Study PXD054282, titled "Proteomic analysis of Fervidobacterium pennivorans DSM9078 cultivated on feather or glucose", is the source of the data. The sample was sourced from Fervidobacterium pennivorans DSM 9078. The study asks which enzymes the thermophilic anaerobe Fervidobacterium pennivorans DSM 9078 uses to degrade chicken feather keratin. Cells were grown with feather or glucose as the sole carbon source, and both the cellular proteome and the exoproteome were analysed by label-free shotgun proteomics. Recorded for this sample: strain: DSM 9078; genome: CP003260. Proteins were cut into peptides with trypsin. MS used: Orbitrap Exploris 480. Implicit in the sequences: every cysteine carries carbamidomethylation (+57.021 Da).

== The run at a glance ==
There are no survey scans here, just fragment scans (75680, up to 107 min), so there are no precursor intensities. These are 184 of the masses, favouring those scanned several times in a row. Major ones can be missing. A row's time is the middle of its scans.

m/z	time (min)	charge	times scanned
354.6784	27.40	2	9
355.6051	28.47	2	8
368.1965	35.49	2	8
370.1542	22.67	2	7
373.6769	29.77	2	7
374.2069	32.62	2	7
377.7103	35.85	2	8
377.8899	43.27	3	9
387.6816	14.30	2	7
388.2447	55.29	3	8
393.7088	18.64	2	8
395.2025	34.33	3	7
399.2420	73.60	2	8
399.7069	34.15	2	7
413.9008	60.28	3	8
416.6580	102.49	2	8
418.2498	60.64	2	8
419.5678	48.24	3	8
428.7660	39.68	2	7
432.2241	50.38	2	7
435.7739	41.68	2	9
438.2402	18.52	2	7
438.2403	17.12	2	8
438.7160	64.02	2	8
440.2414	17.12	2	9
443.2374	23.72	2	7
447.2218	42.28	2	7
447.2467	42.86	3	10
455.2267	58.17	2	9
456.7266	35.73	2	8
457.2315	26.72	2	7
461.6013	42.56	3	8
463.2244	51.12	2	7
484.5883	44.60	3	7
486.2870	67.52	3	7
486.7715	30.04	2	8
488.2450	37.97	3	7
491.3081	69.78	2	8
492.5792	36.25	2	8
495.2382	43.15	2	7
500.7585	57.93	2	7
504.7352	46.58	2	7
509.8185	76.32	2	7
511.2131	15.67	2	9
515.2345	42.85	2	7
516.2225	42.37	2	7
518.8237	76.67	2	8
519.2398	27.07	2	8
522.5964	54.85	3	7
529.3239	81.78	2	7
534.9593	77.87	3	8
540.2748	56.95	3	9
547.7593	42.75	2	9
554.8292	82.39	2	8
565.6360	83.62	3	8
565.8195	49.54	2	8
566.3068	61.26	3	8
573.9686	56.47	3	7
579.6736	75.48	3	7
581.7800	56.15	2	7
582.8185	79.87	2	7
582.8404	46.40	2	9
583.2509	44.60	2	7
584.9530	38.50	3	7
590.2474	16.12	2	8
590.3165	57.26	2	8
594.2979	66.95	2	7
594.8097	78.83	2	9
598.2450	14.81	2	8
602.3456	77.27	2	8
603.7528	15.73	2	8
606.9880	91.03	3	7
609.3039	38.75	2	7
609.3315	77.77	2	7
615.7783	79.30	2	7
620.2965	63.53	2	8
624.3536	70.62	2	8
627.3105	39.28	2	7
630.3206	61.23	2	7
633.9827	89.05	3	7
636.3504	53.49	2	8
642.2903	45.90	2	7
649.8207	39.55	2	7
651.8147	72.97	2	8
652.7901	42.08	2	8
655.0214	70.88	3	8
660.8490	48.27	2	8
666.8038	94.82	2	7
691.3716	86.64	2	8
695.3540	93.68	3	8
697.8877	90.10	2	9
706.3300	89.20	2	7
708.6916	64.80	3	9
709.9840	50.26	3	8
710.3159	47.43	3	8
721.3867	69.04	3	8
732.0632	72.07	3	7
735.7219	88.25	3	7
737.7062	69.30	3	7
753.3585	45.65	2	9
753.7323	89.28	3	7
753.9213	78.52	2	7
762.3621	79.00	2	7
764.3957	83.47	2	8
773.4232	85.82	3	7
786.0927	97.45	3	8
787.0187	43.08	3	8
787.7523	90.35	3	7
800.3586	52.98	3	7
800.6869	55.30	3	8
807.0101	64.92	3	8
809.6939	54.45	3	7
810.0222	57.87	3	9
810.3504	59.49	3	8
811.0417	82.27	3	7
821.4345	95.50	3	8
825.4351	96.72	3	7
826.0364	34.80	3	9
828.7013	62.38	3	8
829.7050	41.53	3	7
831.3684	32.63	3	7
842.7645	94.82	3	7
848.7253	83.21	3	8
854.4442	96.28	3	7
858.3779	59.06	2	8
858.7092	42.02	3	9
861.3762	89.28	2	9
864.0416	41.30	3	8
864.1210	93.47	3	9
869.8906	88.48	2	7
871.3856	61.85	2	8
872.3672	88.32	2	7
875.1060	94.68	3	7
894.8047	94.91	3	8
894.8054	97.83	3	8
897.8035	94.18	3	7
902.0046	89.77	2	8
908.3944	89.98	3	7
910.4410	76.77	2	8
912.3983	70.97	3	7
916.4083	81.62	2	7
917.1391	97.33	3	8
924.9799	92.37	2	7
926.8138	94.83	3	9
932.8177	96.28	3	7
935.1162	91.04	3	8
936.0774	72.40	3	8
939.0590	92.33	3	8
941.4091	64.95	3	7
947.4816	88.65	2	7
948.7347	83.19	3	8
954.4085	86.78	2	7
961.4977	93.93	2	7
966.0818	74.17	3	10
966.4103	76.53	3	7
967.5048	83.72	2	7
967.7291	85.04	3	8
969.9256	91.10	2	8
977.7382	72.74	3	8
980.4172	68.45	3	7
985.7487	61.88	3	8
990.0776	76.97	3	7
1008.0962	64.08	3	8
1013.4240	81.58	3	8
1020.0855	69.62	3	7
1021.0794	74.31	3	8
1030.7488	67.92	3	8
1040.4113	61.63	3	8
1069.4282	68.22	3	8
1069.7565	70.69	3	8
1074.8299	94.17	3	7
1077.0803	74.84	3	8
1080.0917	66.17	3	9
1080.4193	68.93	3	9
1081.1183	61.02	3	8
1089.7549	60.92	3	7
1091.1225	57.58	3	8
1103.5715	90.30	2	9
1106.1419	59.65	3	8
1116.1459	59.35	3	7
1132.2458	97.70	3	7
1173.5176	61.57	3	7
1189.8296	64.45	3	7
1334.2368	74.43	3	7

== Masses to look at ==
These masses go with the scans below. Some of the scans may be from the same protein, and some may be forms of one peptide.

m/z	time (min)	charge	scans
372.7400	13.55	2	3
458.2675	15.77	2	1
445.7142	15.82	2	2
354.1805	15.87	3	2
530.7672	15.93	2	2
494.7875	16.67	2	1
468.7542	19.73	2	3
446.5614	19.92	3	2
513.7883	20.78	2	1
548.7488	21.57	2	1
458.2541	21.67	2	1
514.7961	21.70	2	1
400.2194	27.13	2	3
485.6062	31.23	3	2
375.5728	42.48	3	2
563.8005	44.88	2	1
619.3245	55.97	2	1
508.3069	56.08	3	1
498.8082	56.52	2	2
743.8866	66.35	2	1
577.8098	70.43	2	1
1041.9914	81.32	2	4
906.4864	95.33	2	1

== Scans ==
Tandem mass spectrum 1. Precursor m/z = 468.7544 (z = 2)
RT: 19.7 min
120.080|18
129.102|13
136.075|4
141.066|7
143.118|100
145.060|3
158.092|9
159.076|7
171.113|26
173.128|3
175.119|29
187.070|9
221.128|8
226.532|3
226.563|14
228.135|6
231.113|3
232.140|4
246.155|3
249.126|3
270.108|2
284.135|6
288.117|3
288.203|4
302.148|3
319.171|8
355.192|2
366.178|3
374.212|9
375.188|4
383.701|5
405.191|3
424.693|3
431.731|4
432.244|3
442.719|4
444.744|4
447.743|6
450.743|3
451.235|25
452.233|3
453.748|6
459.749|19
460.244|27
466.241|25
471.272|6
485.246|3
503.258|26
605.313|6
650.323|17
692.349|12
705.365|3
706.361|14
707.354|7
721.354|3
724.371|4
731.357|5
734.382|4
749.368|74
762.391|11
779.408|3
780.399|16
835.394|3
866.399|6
Top candidate: RGLGSFGSR
ID confidence: highly likely
Interpreted peaks:
- y1, 175.119
- y3, 319.171
- y4, 466.241
- y8, 780.399
- b5, 471.272
- b8, 762.391
- y1-17, 158.092
- y3-17, 302.148
- y7-18, 705.365
- precursor-18^2, 459.749
- precursor-17^2, 460.244
- internal-GLG, 228.135
- immonium F, 120.080

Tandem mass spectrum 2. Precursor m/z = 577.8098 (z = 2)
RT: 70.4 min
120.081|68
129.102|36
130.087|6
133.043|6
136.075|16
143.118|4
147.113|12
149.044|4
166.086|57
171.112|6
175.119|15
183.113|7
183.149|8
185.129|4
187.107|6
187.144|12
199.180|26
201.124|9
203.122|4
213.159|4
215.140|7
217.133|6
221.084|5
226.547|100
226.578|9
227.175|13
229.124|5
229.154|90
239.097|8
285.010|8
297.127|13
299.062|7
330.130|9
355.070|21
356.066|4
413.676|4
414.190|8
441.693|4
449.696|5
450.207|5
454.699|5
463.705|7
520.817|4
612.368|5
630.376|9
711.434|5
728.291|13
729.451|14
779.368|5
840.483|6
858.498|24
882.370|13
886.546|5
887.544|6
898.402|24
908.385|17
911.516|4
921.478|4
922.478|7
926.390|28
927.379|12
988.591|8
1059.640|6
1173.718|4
Top candidate: KTVITSVEMF
ID confidence: more likely than not
Interpreted peaks:
- y1, 166.086
- y2, 297.127
- b6, 630.376
- b7, 729.451
- b8, 858.498
- b6-18, 612.368
- b7-18, 711.434
- b8-18, 840.483
- immonium F, 120.081

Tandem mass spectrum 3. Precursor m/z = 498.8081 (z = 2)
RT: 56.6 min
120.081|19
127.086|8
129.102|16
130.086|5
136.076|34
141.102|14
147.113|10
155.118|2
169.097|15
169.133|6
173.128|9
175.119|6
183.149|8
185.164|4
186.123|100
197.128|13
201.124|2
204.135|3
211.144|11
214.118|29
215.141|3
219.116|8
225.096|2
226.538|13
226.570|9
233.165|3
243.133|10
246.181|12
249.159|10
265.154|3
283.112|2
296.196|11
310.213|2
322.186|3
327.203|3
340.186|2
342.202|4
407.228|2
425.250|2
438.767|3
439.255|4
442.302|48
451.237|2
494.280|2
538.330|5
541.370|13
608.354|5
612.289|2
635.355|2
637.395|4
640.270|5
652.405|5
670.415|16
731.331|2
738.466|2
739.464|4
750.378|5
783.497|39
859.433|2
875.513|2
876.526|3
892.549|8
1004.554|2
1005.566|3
Top candidate: NVIEVPVVK
ID confidence: almost certain
Interpreted peaks:
- y1, 147.113
- y2, 246.181
- y4, 442.302
- y5, 541.370
- y6, 670.415
- y7, 783.497
- b2, 214.118
- b3, 327.203
- y1-18, 129.102
- y1-17, 130.086
- y6-18, 652.405
- a2, 186.123
- internal-VP-28, 169.133
- internal-VP, 197.128
- internal-IE-28, 215.141
- internal-IE, 243.133
- internal-VPV, 296.196
- internal-VIE, 342.202
- internal-IEVP, 439.255

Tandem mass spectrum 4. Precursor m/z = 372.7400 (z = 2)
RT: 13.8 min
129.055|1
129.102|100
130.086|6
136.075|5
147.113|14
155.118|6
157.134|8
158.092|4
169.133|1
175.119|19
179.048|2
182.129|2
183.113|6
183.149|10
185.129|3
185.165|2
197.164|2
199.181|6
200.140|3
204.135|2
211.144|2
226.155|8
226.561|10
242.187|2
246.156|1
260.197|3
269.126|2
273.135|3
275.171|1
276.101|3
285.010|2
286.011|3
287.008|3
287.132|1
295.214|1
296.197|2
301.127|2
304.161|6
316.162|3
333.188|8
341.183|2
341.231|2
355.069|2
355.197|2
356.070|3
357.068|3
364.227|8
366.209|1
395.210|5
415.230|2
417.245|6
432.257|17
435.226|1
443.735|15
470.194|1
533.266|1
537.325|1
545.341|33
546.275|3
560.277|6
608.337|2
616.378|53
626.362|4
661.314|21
Top candidate: KALVSAR
ID confidence: almost certain
Interpreted peaks:
- y1, 175.119
- y2, 246.156
- y3, 333.188
- y4, 432.257
- y5, 545.341
- y6, 616.378
- b2, 200.140
- y1-17, 158.092
- y3-17, 316.162
- y4-17, 415.230
- b2-18, 182.129
- b2-17, 183.113
- b3-18, 295.214
- b3-17, 296.197
- precursor-17^2, 364.227

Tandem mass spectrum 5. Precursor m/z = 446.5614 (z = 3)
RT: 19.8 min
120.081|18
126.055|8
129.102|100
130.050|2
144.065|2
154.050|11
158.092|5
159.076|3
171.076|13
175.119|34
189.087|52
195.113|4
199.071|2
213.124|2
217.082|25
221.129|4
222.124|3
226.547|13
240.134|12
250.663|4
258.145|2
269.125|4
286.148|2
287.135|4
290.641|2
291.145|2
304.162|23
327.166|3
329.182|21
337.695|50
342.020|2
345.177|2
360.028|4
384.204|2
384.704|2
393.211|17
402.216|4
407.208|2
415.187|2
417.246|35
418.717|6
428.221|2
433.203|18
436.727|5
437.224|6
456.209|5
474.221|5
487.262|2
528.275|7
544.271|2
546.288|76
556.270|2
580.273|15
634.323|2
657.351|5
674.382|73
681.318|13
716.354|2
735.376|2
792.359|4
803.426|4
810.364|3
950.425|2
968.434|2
Top candidate: IKQSAETFEER
ID confidence: almost certain
Interpreted peaks:
- y1, 175.119
- y2, 304.162
- y3, 433.203
- y4, 580.273
- y4^2, 290.641
- y5, 681.318
- y6, 810.364
- y8, 968.434
- b6, 657.351
- b6^2, 329.182
- y1-17, 158.092
- y2-18, 286.148
- y2-17, 287.135
- y6-18, 792.359
- y8-18, 950.425
- immonium F, 120.081

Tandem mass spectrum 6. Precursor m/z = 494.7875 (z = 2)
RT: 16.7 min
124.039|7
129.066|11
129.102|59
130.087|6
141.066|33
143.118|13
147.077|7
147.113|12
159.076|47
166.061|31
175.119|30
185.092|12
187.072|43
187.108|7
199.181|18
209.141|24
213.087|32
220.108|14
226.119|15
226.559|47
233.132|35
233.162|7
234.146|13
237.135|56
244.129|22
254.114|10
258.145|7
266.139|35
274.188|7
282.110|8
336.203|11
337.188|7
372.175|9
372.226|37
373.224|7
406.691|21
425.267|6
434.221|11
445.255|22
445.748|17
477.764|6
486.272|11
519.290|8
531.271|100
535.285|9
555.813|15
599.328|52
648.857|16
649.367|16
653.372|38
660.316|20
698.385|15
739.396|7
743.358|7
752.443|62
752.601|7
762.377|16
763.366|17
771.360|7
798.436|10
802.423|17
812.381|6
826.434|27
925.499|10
Top candidate: VHVVEHLR
ID confidence: almost certain
Interpreted peaks:
- y1, 175.119
- y3, 425.267
- y5, 653.372
- y6, 752.443
- y7^2, 445.255
- b2, 237.135
- b3, 336.203
- a2, 209.141
- precursor-17^2, 486.272

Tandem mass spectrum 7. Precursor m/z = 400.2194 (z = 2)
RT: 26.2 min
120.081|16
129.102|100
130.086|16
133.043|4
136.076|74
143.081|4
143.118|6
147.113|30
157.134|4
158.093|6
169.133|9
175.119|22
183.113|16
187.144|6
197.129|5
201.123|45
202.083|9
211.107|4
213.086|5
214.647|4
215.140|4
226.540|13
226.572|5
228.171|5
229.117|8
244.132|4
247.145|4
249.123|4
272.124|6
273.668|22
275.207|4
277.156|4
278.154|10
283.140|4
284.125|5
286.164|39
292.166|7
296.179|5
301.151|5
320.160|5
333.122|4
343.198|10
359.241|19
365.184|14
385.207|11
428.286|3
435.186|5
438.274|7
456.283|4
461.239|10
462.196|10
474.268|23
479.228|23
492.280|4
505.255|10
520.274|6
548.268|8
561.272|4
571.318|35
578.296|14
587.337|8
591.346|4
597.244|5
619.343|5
Top candidate: EVPDAIR
ID confidence: about even
Interpreted peaks:
- y1, 175.119
- y3, 359.241
- y4, 474.268
- y5, 571.318
- y5^2, 286.164
- b2, 229.117
- y1-17, 158.093
- y5-18^2, 277.156
- b2-18, 211.107
- a2, 201.123
- internal-PDA, 284.125
Probable co-eluting peptide: VKDIYVNSMK, charge 3, m/z 399.55; its peaks: y1 147.113, b2 228.171, y2 278.154, b3 343.198, y3 365.184, b4 456.283, y4 479.228, y5 578.296, b5 619.343

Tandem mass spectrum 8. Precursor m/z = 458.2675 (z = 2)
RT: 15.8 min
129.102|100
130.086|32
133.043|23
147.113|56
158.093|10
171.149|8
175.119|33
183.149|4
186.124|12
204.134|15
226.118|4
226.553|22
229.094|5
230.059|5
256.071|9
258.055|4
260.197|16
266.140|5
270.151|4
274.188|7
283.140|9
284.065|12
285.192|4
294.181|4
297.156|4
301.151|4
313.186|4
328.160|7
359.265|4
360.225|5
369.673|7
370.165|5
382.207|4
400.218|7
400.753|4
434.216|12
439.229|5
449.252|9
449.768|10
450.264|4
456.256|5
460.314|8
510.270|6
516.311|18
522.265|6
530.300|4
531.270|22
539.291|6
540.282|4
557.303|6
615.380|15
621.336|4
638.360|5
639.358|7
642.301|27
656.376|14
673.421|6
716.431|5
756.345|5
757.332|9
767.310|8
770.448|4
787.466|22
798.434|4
Top candidate: DGKVGVGVGK
ID confidence: almost certain
Interpreted peaks:
- y1, 147.113
- y2, 204.134
- y4, 360.225
- y6, 516.311
- y7, 615.380
- y9^2, 400.753
- b3, 301.151
- b4, 400.218
- y1-18, 129.102
- y1-17, 130.086
- y2-18, 186.124
- y3-18, 285.192
- b3-18, 283.140
- b4-18, 382.207
- b5-18, 439.229
- internal-VGVG, 313.186
Probable co-eluting peptide: KNNVTVIK, charge 2, m/z 458.28; its peaks: y2 260.197, y3 359.265, b4 456.256, y4 460.314, b5 557.303, b6 656.376, y6 673.421, y7 787.466

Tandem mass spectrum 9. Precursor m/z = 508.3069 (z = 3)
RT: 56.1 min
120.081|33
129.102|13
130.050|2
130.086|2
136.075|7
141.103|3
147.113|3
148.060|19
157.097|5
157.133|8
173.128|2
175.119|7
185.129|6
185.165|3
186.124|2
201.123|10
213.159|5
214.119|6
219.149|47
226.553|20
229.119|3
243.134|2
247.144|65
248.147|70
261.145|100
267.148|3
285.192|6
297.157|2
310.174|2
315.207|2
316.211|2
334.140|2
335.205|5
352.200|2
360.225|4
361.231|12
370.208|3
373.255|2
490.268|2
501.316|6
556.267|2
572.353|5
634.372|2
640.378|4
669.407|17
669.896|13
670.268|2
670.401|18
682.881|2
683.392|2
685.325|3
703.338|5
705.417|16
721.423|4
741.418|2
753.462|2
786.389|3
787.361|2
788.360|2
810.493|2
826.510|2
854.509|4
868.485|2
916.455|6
Top candidate: IAALRDITPAQVVR
ID confidence: almost certain
Interpreted peaks:
- y1, 175.119
- y3, 373.255
- y4, 501.316
- y5, 572.353
- y6, 669.407
- y6^2, 335.205
- y11^2, 634.372
- y12^2, 669.896
- y13^2, 705.417
- b2, 185.129
- b6, 640.378
- b7, 753.462
- b8, 854.509
- a2, 157.133
- a8, 826.510
- y12^2 M+1, 670.401

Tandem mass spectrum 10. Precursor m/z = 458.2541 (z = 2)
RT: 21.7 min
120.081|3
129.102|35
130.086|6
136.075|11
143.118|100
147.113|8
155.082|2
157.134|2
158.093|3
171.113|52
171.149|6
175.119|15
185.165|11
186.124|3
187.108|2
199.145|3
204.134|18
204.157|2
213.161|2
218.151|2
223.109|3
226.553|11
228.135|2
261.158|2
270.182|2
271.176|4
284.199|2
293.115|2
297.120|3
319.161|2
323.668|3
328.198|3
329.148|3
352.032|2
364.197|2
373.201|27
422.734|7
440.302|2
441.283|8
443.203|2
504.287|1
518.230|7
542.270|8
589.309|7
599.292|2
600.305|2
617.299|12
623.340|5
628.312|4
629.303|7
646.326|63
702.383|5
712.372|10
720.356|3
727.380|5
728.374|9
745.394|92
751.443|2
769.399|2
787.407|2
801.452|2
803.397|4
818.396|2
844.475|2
Top candidate: AVVGNRDGK
ID confidence: almost certain
Interpreted peaks:
- y1, 147.113
- y2, 204.134
- y3, 319.161
- y5, 589.309
- y6, 646.326
- y6^2, 323.668
- y7, 745.394
- y7^2, 373.201
- y8^2, 422.734
- b2, 171.113
- b3, 270.182
- b7, 712.372
- b8, 769.399
- y1-18, 129.102
- y1-17, 130.086
- y2-18, 186.124
- y2-17, 187.108
- y6-18, 628.312
- y6-17, 629.303
- y7-18, 727.380
- y7-17, 728.374
- y7-18^2, 364.197
- a2, 143.118
- internal-VV-28, 171.149
- internal-VV, 199.145
- internal-GNRD, 443.203

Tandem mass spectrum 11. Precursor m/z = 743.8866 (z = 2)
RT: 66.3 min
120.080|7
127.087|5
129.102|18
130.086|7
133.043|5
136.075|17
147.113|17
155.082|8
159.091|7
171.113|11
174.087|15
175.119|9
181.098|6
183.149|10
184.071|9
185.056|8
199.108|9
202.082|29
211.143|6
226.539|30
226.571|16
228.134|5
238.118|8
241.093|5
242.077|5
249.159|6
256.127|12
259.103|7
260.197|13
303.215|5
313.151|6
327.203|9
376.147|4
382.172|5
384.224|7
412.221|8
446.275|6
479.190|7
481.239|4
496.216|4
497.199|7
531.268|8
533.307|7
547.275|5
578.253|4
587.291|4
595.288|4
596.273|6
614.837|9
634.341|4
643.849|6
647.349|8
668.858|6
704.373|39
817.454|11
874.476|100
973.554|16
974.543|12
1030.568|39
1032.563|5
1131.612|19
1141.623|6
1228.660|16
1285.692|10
Top candidate: NSGPTGVGIGNSWLK
ID confidence: almost certain
Interpreted peaks:
- y1, 147.113
- y2, 260.197
- y3, 446.275
- y4, 533.307
- y5, 647.349
- y6, 704.373
- y7, 817.454
- y8, 874.476
- y10, 1030.568
- y11, 1131.612
- y12, 1228.660
- y12^2, 614.837
- y13, 1285.692
- b2, 202.082
- b3, 259.103
- y1-18, 129.102
- y1-17, 130.086
- y13-18^2, 634.341
- b2-18, 184.071
- b2-17, 185.056
- b3-18, 241.093
- b3-17, 242.077
- b6-18, 496.216
- b6-17, 497.199
- a2, 174.087
- internal-GP-28, 127.087
- internal-GP, 155.082
- internal-GI, 171.113
- internal-PT-18, 181.098
- internal-PT, 199.108
- internal-GIG, 228.134
- internal-GPT-18, 238.118
- internal-GPT, 256.127
- internal-GPTG, 313.151
- internal-GVGI, 327.203
- internal-PTGVG, 412.221
- immonium W, 159.091

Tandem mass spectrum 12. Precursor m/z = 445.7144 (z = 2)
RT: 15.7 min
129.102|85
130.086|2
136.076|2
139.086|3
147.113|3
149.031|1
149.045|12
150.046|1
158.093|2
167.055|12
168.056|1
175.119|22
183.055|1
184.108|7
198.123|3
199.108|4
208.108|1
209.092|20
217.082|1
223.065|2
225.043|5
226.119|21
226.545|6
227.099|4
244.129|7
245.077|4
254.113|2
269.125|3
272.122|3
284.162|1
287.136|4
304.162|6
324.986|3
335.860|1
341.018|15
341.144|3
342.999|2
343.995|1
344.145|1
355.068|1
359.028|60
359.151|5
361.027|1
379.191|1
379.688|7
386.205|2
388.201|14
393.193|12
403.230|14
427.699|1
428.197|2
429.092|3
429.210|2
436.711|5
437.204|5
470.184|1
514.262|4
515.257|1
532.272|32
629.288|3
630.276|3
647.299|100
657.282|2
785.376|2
Top candidate: DKDEVER
ID confidence: almost certain
Interpreted peaks:
- y1, 175.119
- y2, 304.162
- y3, 403.230
- y4, 532.272
- y5, 647.299
- y6^2, 388.201
- b2, 244.129
- y1-17, 158.093
- y2-17, 287.136
- y3-17, 386.205
- y4-18, 514.262
- y5-18, 629.288
- y5-17, 630.276
- y6-18^2, 379.191
- y6-17^2, 379.688
- b2-18, 226.119
- b2-17, 227.099
- b3-18, 341.144
- b4-18, 470.184
- precursor-18^2, 436.711
- precursor-17^2, 437.204
- internal-DE-28, 217.082
- internal-DE, 245.077
- internal-DEV, 344.145

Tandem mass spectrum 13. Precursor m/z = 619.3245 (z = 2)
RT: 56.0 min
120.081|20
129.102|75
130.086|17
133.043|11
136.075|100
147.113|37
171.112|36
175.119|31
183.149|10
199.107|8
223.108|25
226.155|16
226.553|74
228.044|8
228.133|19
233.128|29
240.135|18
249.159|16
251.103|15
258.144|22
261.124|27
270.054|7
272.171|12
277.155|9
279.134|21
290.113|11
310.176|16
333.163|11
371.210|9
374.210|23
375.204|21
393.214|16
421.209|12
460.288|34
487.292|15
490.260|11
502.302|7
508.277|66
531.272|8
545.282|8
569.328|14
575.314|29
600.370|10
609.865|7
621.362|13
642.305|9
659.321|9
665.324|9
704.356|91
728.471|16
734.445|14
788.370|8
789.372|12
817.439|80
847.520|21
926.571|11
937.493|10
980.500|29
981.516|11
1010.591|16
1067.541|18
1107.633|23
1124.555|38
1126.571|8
Top candidate: LGSYIEDTALR
ID confidence: almost certain
Interpreted peaks:
- y1, 175.119
- y4, 460.288
- y5, 575.314
- y6, 704.356
- y7, 817.439
- y8, 980.500
- y9, 1067.541
- y10, 1124.555
- b2, 171.112
- b3, 258.144
- b4, 421.209
- b3-18, 240.135
- a4, 393.214
- immonium Y, 136.075

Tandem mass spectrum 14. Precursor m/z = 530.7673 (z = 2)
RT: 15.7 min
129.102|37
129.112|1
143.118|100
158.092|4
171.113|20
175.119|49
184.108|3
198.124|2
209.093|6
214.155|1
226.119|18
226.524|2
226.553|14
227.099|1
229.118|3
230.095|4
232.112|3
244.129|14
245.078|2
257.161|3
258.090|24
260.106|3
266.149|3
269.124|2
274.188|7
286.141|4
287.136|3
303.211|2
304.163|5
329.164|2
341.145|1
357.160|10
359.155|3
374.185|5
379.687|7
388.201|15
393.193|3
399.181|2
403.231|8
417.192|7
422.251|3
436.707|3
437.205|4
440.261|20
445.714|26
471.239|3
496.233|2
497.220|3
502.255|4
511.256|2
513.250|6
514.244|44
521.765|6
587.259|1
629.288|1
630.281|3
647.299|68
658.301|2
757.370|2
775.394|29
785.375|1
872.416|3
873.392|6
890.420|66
Relative to scan 12, the neutral mass is about 170.11 Da heavier. Recurring here: scan 12's y1, y2, y3, y5 and y6^2.
Top candidate: GIDKDEVER
ID confidence: almost certain
Interpreted peaks:
- y1, 175.119
- y2, 304.163
- y3, 403.231
- y5, 647.299
- y6, 775.394
- y6^2, 388.201
- y7, 890.420
- y7^2, 445.714
- y8^2, 502.255
- b2, 171.113
- b3, 286.141
- b6, 658.301
- b7, 757.370
- y1-17, 158.092
- y2-17, 287.136
- y5-18, 629.288
- y6-17^2, 379.687
- y7-18, 872.416
- y7-17, 873.392
- y7-18^2, 436.707
- y7-17^2, 437.205
- b5-18, 511.256
- a2, 143.118
- precursor-18^2, 521.765
- internal-ID, 229.118
- internal-DK, 244.129
- internal-DE, 245.078
- internal-DKD, 359.155
- immonium R, 129.112

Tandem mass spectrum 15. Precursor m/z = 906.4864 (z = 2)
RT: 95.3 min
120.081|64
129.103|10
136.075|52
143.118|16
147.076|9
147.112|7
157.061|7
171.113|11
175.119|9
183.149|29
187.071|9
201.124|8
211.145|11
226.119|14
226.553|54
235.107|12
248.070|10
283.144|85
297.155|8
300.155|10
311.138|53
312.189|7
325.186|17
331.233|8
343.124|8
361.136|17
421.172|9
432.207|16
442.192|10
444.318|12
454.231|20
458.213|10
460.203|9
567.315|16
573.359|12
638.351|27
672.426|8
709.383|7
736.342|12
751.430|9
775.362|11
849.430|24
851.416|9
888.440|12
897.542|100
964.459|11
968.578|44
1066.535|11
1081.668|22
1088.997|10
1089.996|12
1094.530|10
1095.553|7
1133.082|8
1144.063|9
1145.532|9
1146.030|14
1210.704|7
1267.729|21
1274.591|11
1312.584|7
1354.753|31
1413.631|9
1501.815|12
Top candidate: YFFSGELAPQVEIALK
ID confidence: almost certain
Interpreted peaks:
- y1, 147.112
- y3, 331.233
- y4, 444.318
- y5, 573.359
- y6, 672.426
- y8, 897.542
- y9, 968.578
- y10, 1081.668
- y11, 1210.704
- y12, 1267.729
- y13, 1354.753
- y14, 1501.815
- b2, 311.138
- b3, 458.213
- y1-18, 129.103
- a2, 283.144
- internal-GE, 187.071
- internal-PQ, 226.119
- internal-FS, 235.107
- internal-APQ, 297.155
- internal-GEL, 300.155
- internal-PQV, 325.186
- internal-FSGE, 421.172
- internal-PQVE, 454.231
- internal-PQVEI, 567.315
- internal-PQVEIA, 638.351
- immonium F, 120.081
- immonium Y, 136.075

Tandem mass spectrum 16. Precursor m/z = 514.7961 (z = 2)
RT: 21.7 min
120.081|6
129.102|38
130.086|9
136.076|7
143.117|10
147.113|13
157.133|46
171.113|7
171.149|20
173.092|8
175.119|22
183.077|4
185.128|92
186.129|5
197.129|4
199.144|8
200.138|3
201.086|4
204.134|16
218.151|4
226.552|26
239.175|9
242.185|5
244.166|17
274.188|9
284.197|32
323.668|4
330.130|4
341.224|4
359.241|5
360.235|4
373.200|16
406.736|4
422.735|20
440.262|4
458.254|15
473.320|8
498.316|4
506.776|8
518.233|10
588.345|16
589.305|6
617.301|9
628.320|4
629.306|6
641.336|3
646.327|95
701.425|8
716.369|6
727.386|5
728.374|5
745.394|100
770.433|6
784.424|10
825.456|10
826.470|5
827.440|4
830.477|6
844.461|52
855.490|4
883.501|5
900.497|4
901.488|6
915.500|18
Against scan 10, the neutral mass is about 113.08 Da heavier. The peaks in common include scan 10's y1, y2, y5, y6, y6^2, y7, y7^2 and y8^2. Moved by the same mass: scan 10's b2 to 284.197 (b3 here), b7 to 825.456 (b8 here).
Top candidate: LAVVGNRDGK
ID confidence: almost certain
Interpreted peaks:
- y1, 147.113
- y2, 204.134
- y5, 589.305
- y6, 646.327
- y6^2, 323.668
- y7, 745.394
- y7^2, 373.200
- y8, 844.461
- y8^2, 422.735
- y9, 915.500
- y9^2, 458.254
- b2, 185.128
- b3, 284.197
- b8, 825.456
- y1-18, 129.102
- y1-17, 130.086
- y6-18, 628.320
- y7-18, 727.386
- y7-17, 728.374
- y8-17, 827.440
- a2, 157.133
- internal-AV-28, 143.117
- internal-AV, 171.113
- internal-VV-28, 171.149
- internal-VV, 199.144
- b2 M+1, 186.129

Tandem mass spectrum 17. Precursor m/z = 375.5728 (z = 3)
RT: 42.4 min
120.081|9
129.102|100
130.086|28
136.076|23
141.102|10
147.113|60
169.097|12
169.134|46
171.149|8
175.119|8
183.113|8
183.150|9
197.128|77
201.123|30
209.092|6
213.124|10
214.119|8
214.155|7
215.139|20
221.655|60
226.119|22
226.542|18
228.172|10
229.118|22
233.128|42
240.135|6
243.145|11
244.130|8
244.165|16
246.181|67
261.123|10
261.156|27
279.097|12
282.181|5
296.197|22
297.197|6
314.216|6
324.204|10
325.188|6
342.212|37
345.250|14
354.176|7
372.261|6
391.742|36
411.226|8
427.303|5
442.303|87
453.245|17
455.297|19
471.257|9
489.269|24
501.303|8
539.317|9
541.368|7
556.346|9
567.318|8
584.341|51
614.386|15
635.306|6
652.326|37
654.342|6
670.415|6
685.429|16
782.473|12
Compared with scan 3, the neutral mass is about 128.09 Da heavier. Recurring here: scan 3's y1, y2, y4, y5 and y6. Moved by the same mass: that scan's b2 to 342.212 (b3 here), b3 to 455.297 (b4 here).
Top candidate: KNVIEVPVVK
ID confidence: almost certain
Interpreted peaks:
- y1, 147.113
- y2, 246.181
- y3, 345.250
- y4, 442.303
- y4^2, 221.655
- y5, 541.368
- y6, 670.415
- b2, 243.145
- b3, 342.212
- b4, 455.297
- b5, 584.341
- y1-18, 129.102
- y1-17, 130.086
- y2-18, 228.172
- b2-17, 226.119
- b3-18, 324.204
- b3-17, 325.188
- b5-17, 567.318
- a3, 314.216
- a4, 427.303
- a5, 556.346
- internal-VPV, 296.197
Probable co-eluting peptide: VELPALEKPK, charge 3, m/z 375.23; its peaks: b2 229.118, y2 244.165, y3 372.261, y4 501.303, y5 614.386, y6 685.429, y7 782.473

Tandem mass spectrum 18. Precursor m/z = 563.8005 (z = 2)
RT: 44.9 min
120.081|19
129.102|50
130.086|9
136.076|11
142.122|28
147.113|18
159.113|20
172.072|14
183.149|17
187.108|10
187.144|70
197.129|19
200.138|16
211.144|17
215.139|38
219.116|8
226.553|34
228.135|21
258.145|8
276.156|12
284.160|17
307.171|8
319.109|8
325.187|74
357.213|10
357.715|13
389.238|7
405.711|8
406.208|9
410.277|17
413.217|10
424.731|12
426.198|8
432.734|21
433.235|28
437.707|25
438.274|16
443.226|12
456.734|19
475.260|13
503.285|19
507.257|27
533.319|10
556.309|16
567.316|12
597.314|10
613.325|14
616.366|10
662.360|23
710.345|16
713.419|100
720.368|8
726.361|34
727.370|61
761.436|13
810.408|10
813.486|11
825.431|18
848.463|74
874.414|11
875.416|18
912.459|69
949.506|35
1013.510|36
Top candidate: ITSVEM(ox)FRK
ID confidence: almost certain
Interpreted peaks:
- y1, 147.113
- y4, 597.314
- y5, 726.361
- y6, 825.431
- y6^2, 413.217
- y7, 912.459
- y7^2, 456.734
- y8, 1013.510
- y8^2, 507.257
- b2, 215.139
- y1-18, 129.102
- y1-17, 130.086
- y4-64, 533.319
- y5-64, 662.360
- y7-64, 848.463
- y7-64^2, 424.731
- y8-64, 949.506
- y8-64^2, 475.260
- b2-18, 197.129
- b3-18, 284.160
- a2, 187.144
- immonium F, 120.081

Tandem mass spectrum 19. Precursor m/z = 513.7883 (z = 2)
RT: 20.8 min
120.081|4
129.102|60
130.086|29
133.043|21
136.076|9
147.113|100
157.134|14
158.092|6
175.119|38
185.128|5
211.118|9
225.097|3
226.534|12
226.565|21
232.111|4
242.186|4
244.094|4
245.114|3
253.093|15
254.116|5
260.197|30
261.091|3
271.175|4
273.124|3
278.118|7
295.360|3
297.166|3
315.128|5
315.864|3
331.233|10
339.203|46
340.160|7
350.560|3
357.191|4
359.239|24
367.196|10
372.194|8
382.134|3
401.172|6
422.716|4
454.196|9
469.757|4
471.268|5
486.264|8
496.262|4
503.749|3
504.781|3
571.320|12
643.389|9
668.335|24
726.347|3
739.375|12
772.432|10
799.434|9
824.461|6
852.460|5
Top candidate: AREVPDAIR
ID confidence: almost certain
Interpreted peaks:
- y1, 175.119
- y3, 359.239
- y5, 571.320
- y7, 799.434
- b3, 357.191
- b6, 668.335
- b7, 739.375
- b8, 852.460
- y1-17, 158.092
- y2-17, 271.175
- y8-17^2, 469.757
- b2-17, 211.118
- b3-17, 340.160
- a8, 824.461
- precursor-18^2, 504.781

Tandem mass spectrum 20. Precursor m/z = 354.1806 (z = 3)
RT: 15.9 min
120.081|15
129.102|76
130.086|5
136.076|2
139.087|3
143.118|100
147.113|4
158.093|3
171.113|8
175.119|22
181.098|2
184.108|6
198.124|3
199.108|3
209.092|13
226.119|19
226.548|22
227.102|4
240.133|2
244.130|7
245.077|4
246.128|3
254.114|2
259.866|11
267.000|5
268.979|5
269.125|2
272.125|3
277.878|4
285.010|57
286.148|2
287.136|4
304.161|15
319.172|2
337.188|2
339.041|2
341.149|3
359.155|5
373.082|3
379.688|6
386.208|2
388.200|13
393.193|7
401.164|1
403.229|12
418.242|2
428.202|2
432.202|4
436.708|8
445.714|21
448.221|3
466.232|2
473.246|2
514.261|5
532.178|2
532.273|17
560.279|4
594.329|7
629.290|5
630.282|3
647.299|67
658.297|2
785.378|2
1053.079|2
Same neutral mass as scan 14, at another charge and at about the same time. Recurring here: that scan's b2, y1, y2, y3, y5, y6^2 and y7^2.
Top candidate: GIDKDEVER
ID confidence: almost certain
Interpreted peaks:
- y1, 175.119
- y2, 304.161
- y3, 403.229
- y4, 532.273
- y5, 647.299
- y6^2, 388.200
- y7^2, 445.714
- b2, 171.113
- y1-17, 158.093
- y2-18, 286.148
- y2-17, 287.136
- y3-17, 386.208
- y4-18, 514.261
- y5-18, 629.290
- y6-17^2, 379.688
- y7-18^2, 436.708
- b4-17^2, 199.108
- a2, 143.118
- internal-DK, 244.130
- internal-DE, 245.077
- internal-DKD, 359.155

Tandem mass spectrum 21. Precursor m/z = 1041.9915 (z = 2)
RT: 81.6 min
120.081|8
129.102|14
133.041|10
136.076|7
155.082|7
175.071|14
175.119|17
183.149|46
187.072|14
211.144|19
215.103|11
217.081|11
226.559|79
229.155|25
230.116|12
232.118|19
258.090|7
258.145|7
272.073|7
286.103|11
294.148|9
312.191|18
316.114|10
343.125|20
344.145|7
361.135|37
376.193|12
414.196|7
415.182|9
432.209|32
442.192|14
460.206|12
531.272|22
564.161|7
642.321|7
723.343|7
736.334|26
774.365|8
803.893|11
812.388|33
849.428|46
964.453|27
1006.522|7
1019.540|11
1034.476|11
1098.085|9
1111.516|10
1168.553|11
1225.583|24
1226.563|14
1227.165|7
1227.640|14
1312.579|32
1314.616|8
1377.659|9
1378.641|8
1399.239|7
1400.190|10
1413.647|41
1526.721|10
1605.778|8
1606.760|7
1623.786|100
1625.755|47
Top candidate: not identified

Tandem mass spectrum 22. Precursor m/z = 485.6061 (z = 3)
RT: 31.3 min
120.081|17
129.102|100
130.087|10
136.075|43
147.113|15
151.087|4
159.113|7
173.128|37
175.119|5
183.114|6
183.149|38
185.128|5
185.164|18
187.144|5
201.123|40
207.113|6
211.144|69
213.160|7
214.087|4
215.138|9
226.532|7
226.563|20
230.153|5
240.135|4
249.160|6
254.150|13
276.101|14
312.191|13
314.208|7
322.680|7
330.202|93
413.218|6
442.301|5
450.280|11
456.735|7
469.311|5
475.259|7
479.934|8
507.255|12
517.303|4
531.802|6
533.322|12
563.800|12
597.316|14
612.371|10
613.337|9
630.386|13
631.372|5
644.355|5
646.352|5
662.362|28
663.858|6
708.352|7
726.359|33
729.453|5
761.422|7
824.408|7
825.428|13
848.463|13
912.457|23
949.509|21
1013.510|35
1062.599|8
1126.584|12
Relative to scan 18, this peptide measures about 328.21 Da heavier. Shared peaks include scan 18's y4, y5, y6, y6^2, y7, y7^2, y8 and y8^2.
Top candidate: KTVITSVEM(ox)FRK
ID confidence: almost certain
Interpreted peaks:
- y1, 147.113
- y3, 450.280
- y4, 597.316
- y5, 726.359
- y6, 825.428
- y6^2, 413.218
- y7, 912.457
- y7^2, 456.735
- y8, 1013.510
- y8^2, 507.255
- y9, 1126.584
- y9^2, 563.800
- y10^2, 613.337
- y11^2, 663.858
- b2, 230.153
- b4, 442.301
- b6, 630.386
- b7, 729.453
- y1-18, 129.102
- y1-17, 130.087
- y4-64, 533.322
- y5-64, 662.362
- y5-18, 708.352
- y7-64, 848.463
- y8-64, 949.509
- y8-64^2, 475.259
- y9-64, 1062.599
- y9-64^2, 531.802
- b3-17, 312.191
- b6-18, 612.371
- precursor-17^3, 479.934
- internal-TVI, 314.208
- immonium F, 120.081

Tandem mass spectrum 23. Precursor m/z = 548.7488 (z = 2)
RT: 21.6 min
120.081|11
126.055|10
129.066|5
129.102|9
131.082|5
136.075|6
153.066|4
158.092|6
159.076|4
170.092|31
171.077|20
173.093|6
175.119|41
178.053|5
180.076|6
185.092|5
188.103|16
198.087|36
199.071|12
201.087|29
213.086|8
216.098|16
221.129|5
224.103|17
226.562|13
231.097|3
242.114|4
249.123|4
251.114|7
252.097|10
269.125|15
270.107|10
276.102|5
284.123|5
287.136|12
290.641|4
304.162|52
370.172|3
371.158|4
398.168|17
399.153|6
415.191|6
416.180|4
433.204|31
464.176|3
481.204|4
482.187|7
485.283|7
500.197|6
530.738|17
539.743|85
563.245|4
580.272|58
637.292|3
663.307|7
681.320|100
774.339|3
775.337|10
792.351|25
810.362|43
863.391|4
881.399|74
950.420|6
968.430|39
Against scan 5, this peptide measures about 241.18 Da lighter. Recurring here: scan 5's y1, y2, y3, y4, y4^2, y5, y6 and y8. Shifted by that mass: that scan's b6 to 416.180 (b4 here).
Top candidate: QSAETFEER
ID confidence: almost certain
Interpreted peaks:
- y1, 175.119
- y2, 304.162
- y3, 433.204
- y4, 580.272
- y4^2, 290.641
- y5, 681.320
- y6, 810.362
- y7, 881.399
- y8, 968.430
- b2, 216.098
- b3, 287.136
- b4, 416.180
- y1-17, 158.092
- y3-18, 415.191
- y4-17, 563.245
- y5-18, 663.307
- y6-18, 792.351
- y7-18, 863.391
- y8-18, 950.420
- b2-18, 198.087
- b2-17, 199.071
- b3-18, 269.125
- b3-17, 270.107
- b4-18, 398.168
- b4-17, 399.153
- b5-17, 500.197
- a2, 188.103
- precursor-18^2, 539.743
- internal-SA-28, 131.082
- internal-SA, 159.076
- internal-AE-28, 173.093
- internal-AE, 201.087
- internal-ET-18, 213.086
- internal-TF-28, 221.129
- internal-ET, 231.097
- internal-TF, 249.123
- immonium F, 120.081

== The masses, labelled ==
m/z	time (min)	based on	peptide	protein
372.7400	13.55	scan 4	KALVSAR	rpsE
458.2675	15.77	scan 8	DGKVGVGVGK	rpsE
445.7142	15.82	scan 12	DKDEVER	tuf
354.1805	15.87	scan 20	GIDKDEVER	tuf
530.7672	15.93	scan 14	GIDKDEVER	tuf
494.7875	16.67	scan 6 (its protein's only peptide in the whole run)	VHVVEHLR	speH (rests on one peptide)
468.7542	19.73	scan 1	RGLGSFGSR	-
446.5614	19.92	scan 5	IKQSAETFEER	rpsE
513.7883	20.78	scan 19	AREVPDAIR	rpsE
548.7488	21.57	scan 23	QSAETFEER	rpsE
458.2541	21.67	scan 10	AVVGNRDGK	rpsE
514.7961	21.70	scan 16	LAVVGNRDGK	rpsE
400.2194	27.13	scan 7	EVPDAIR (uncertain)	rpsE, if the peptide is right
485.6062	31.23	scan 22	KTVITSVEM(ox)FRK	tuf
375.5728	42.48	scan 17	KNVIEVPVVK	rpsE
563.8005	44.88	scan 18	ITSVEM(ox)FRK	tuf
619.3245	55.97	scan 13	LGSYIEDTALR	Probable peptidoglycan glycosyltransferase FtsW (H9UEK1)
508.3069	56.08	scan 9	IAALRDITPAQVVR	rpsE
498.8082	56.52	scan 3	NVIEVPVVK	rpsE
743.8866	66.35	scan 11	NSGPTGVGIGNSWLK	Probable peptidoglycan glycosyltransferase FtsW (H9UEK1)
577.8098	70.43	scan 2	KTVITSVEMF (uncertain)	tuf, if the peptide is right
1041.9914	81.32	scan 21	unknown	-
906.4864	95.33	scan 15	YFFSGELAPQVEIALK	Probable peptidoglycan glycosyltransferase FtsW (H9UEK1)

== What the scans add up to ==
- Scans 3, 4, 5, 8, 9, 10, 16, 17, 19 and 23: 10 peptides of Small ribosomal subunit protein uS5 (rpsE, H9UD80). These scans cover residues 8-18, 40-82 and 157-170 of its 176 residues. Scan 7 may belong here too.
- Scans 11, 13 and 15: 3 peptides of Probable peptidoglycan glycosyltransferase FtsW (Ferpe_1895, H9UEK1). These scans cover residues 210-225, 229-243 and 284-294 of its 371 residues.
- Scans 12, 14, 18, 20 and 22: 4 peptides of Elongation factor Tu (tuf, H9UD99). These scans cover residues 257-268 and 285-293 of its 399 residues. Scan 2 may belong here too.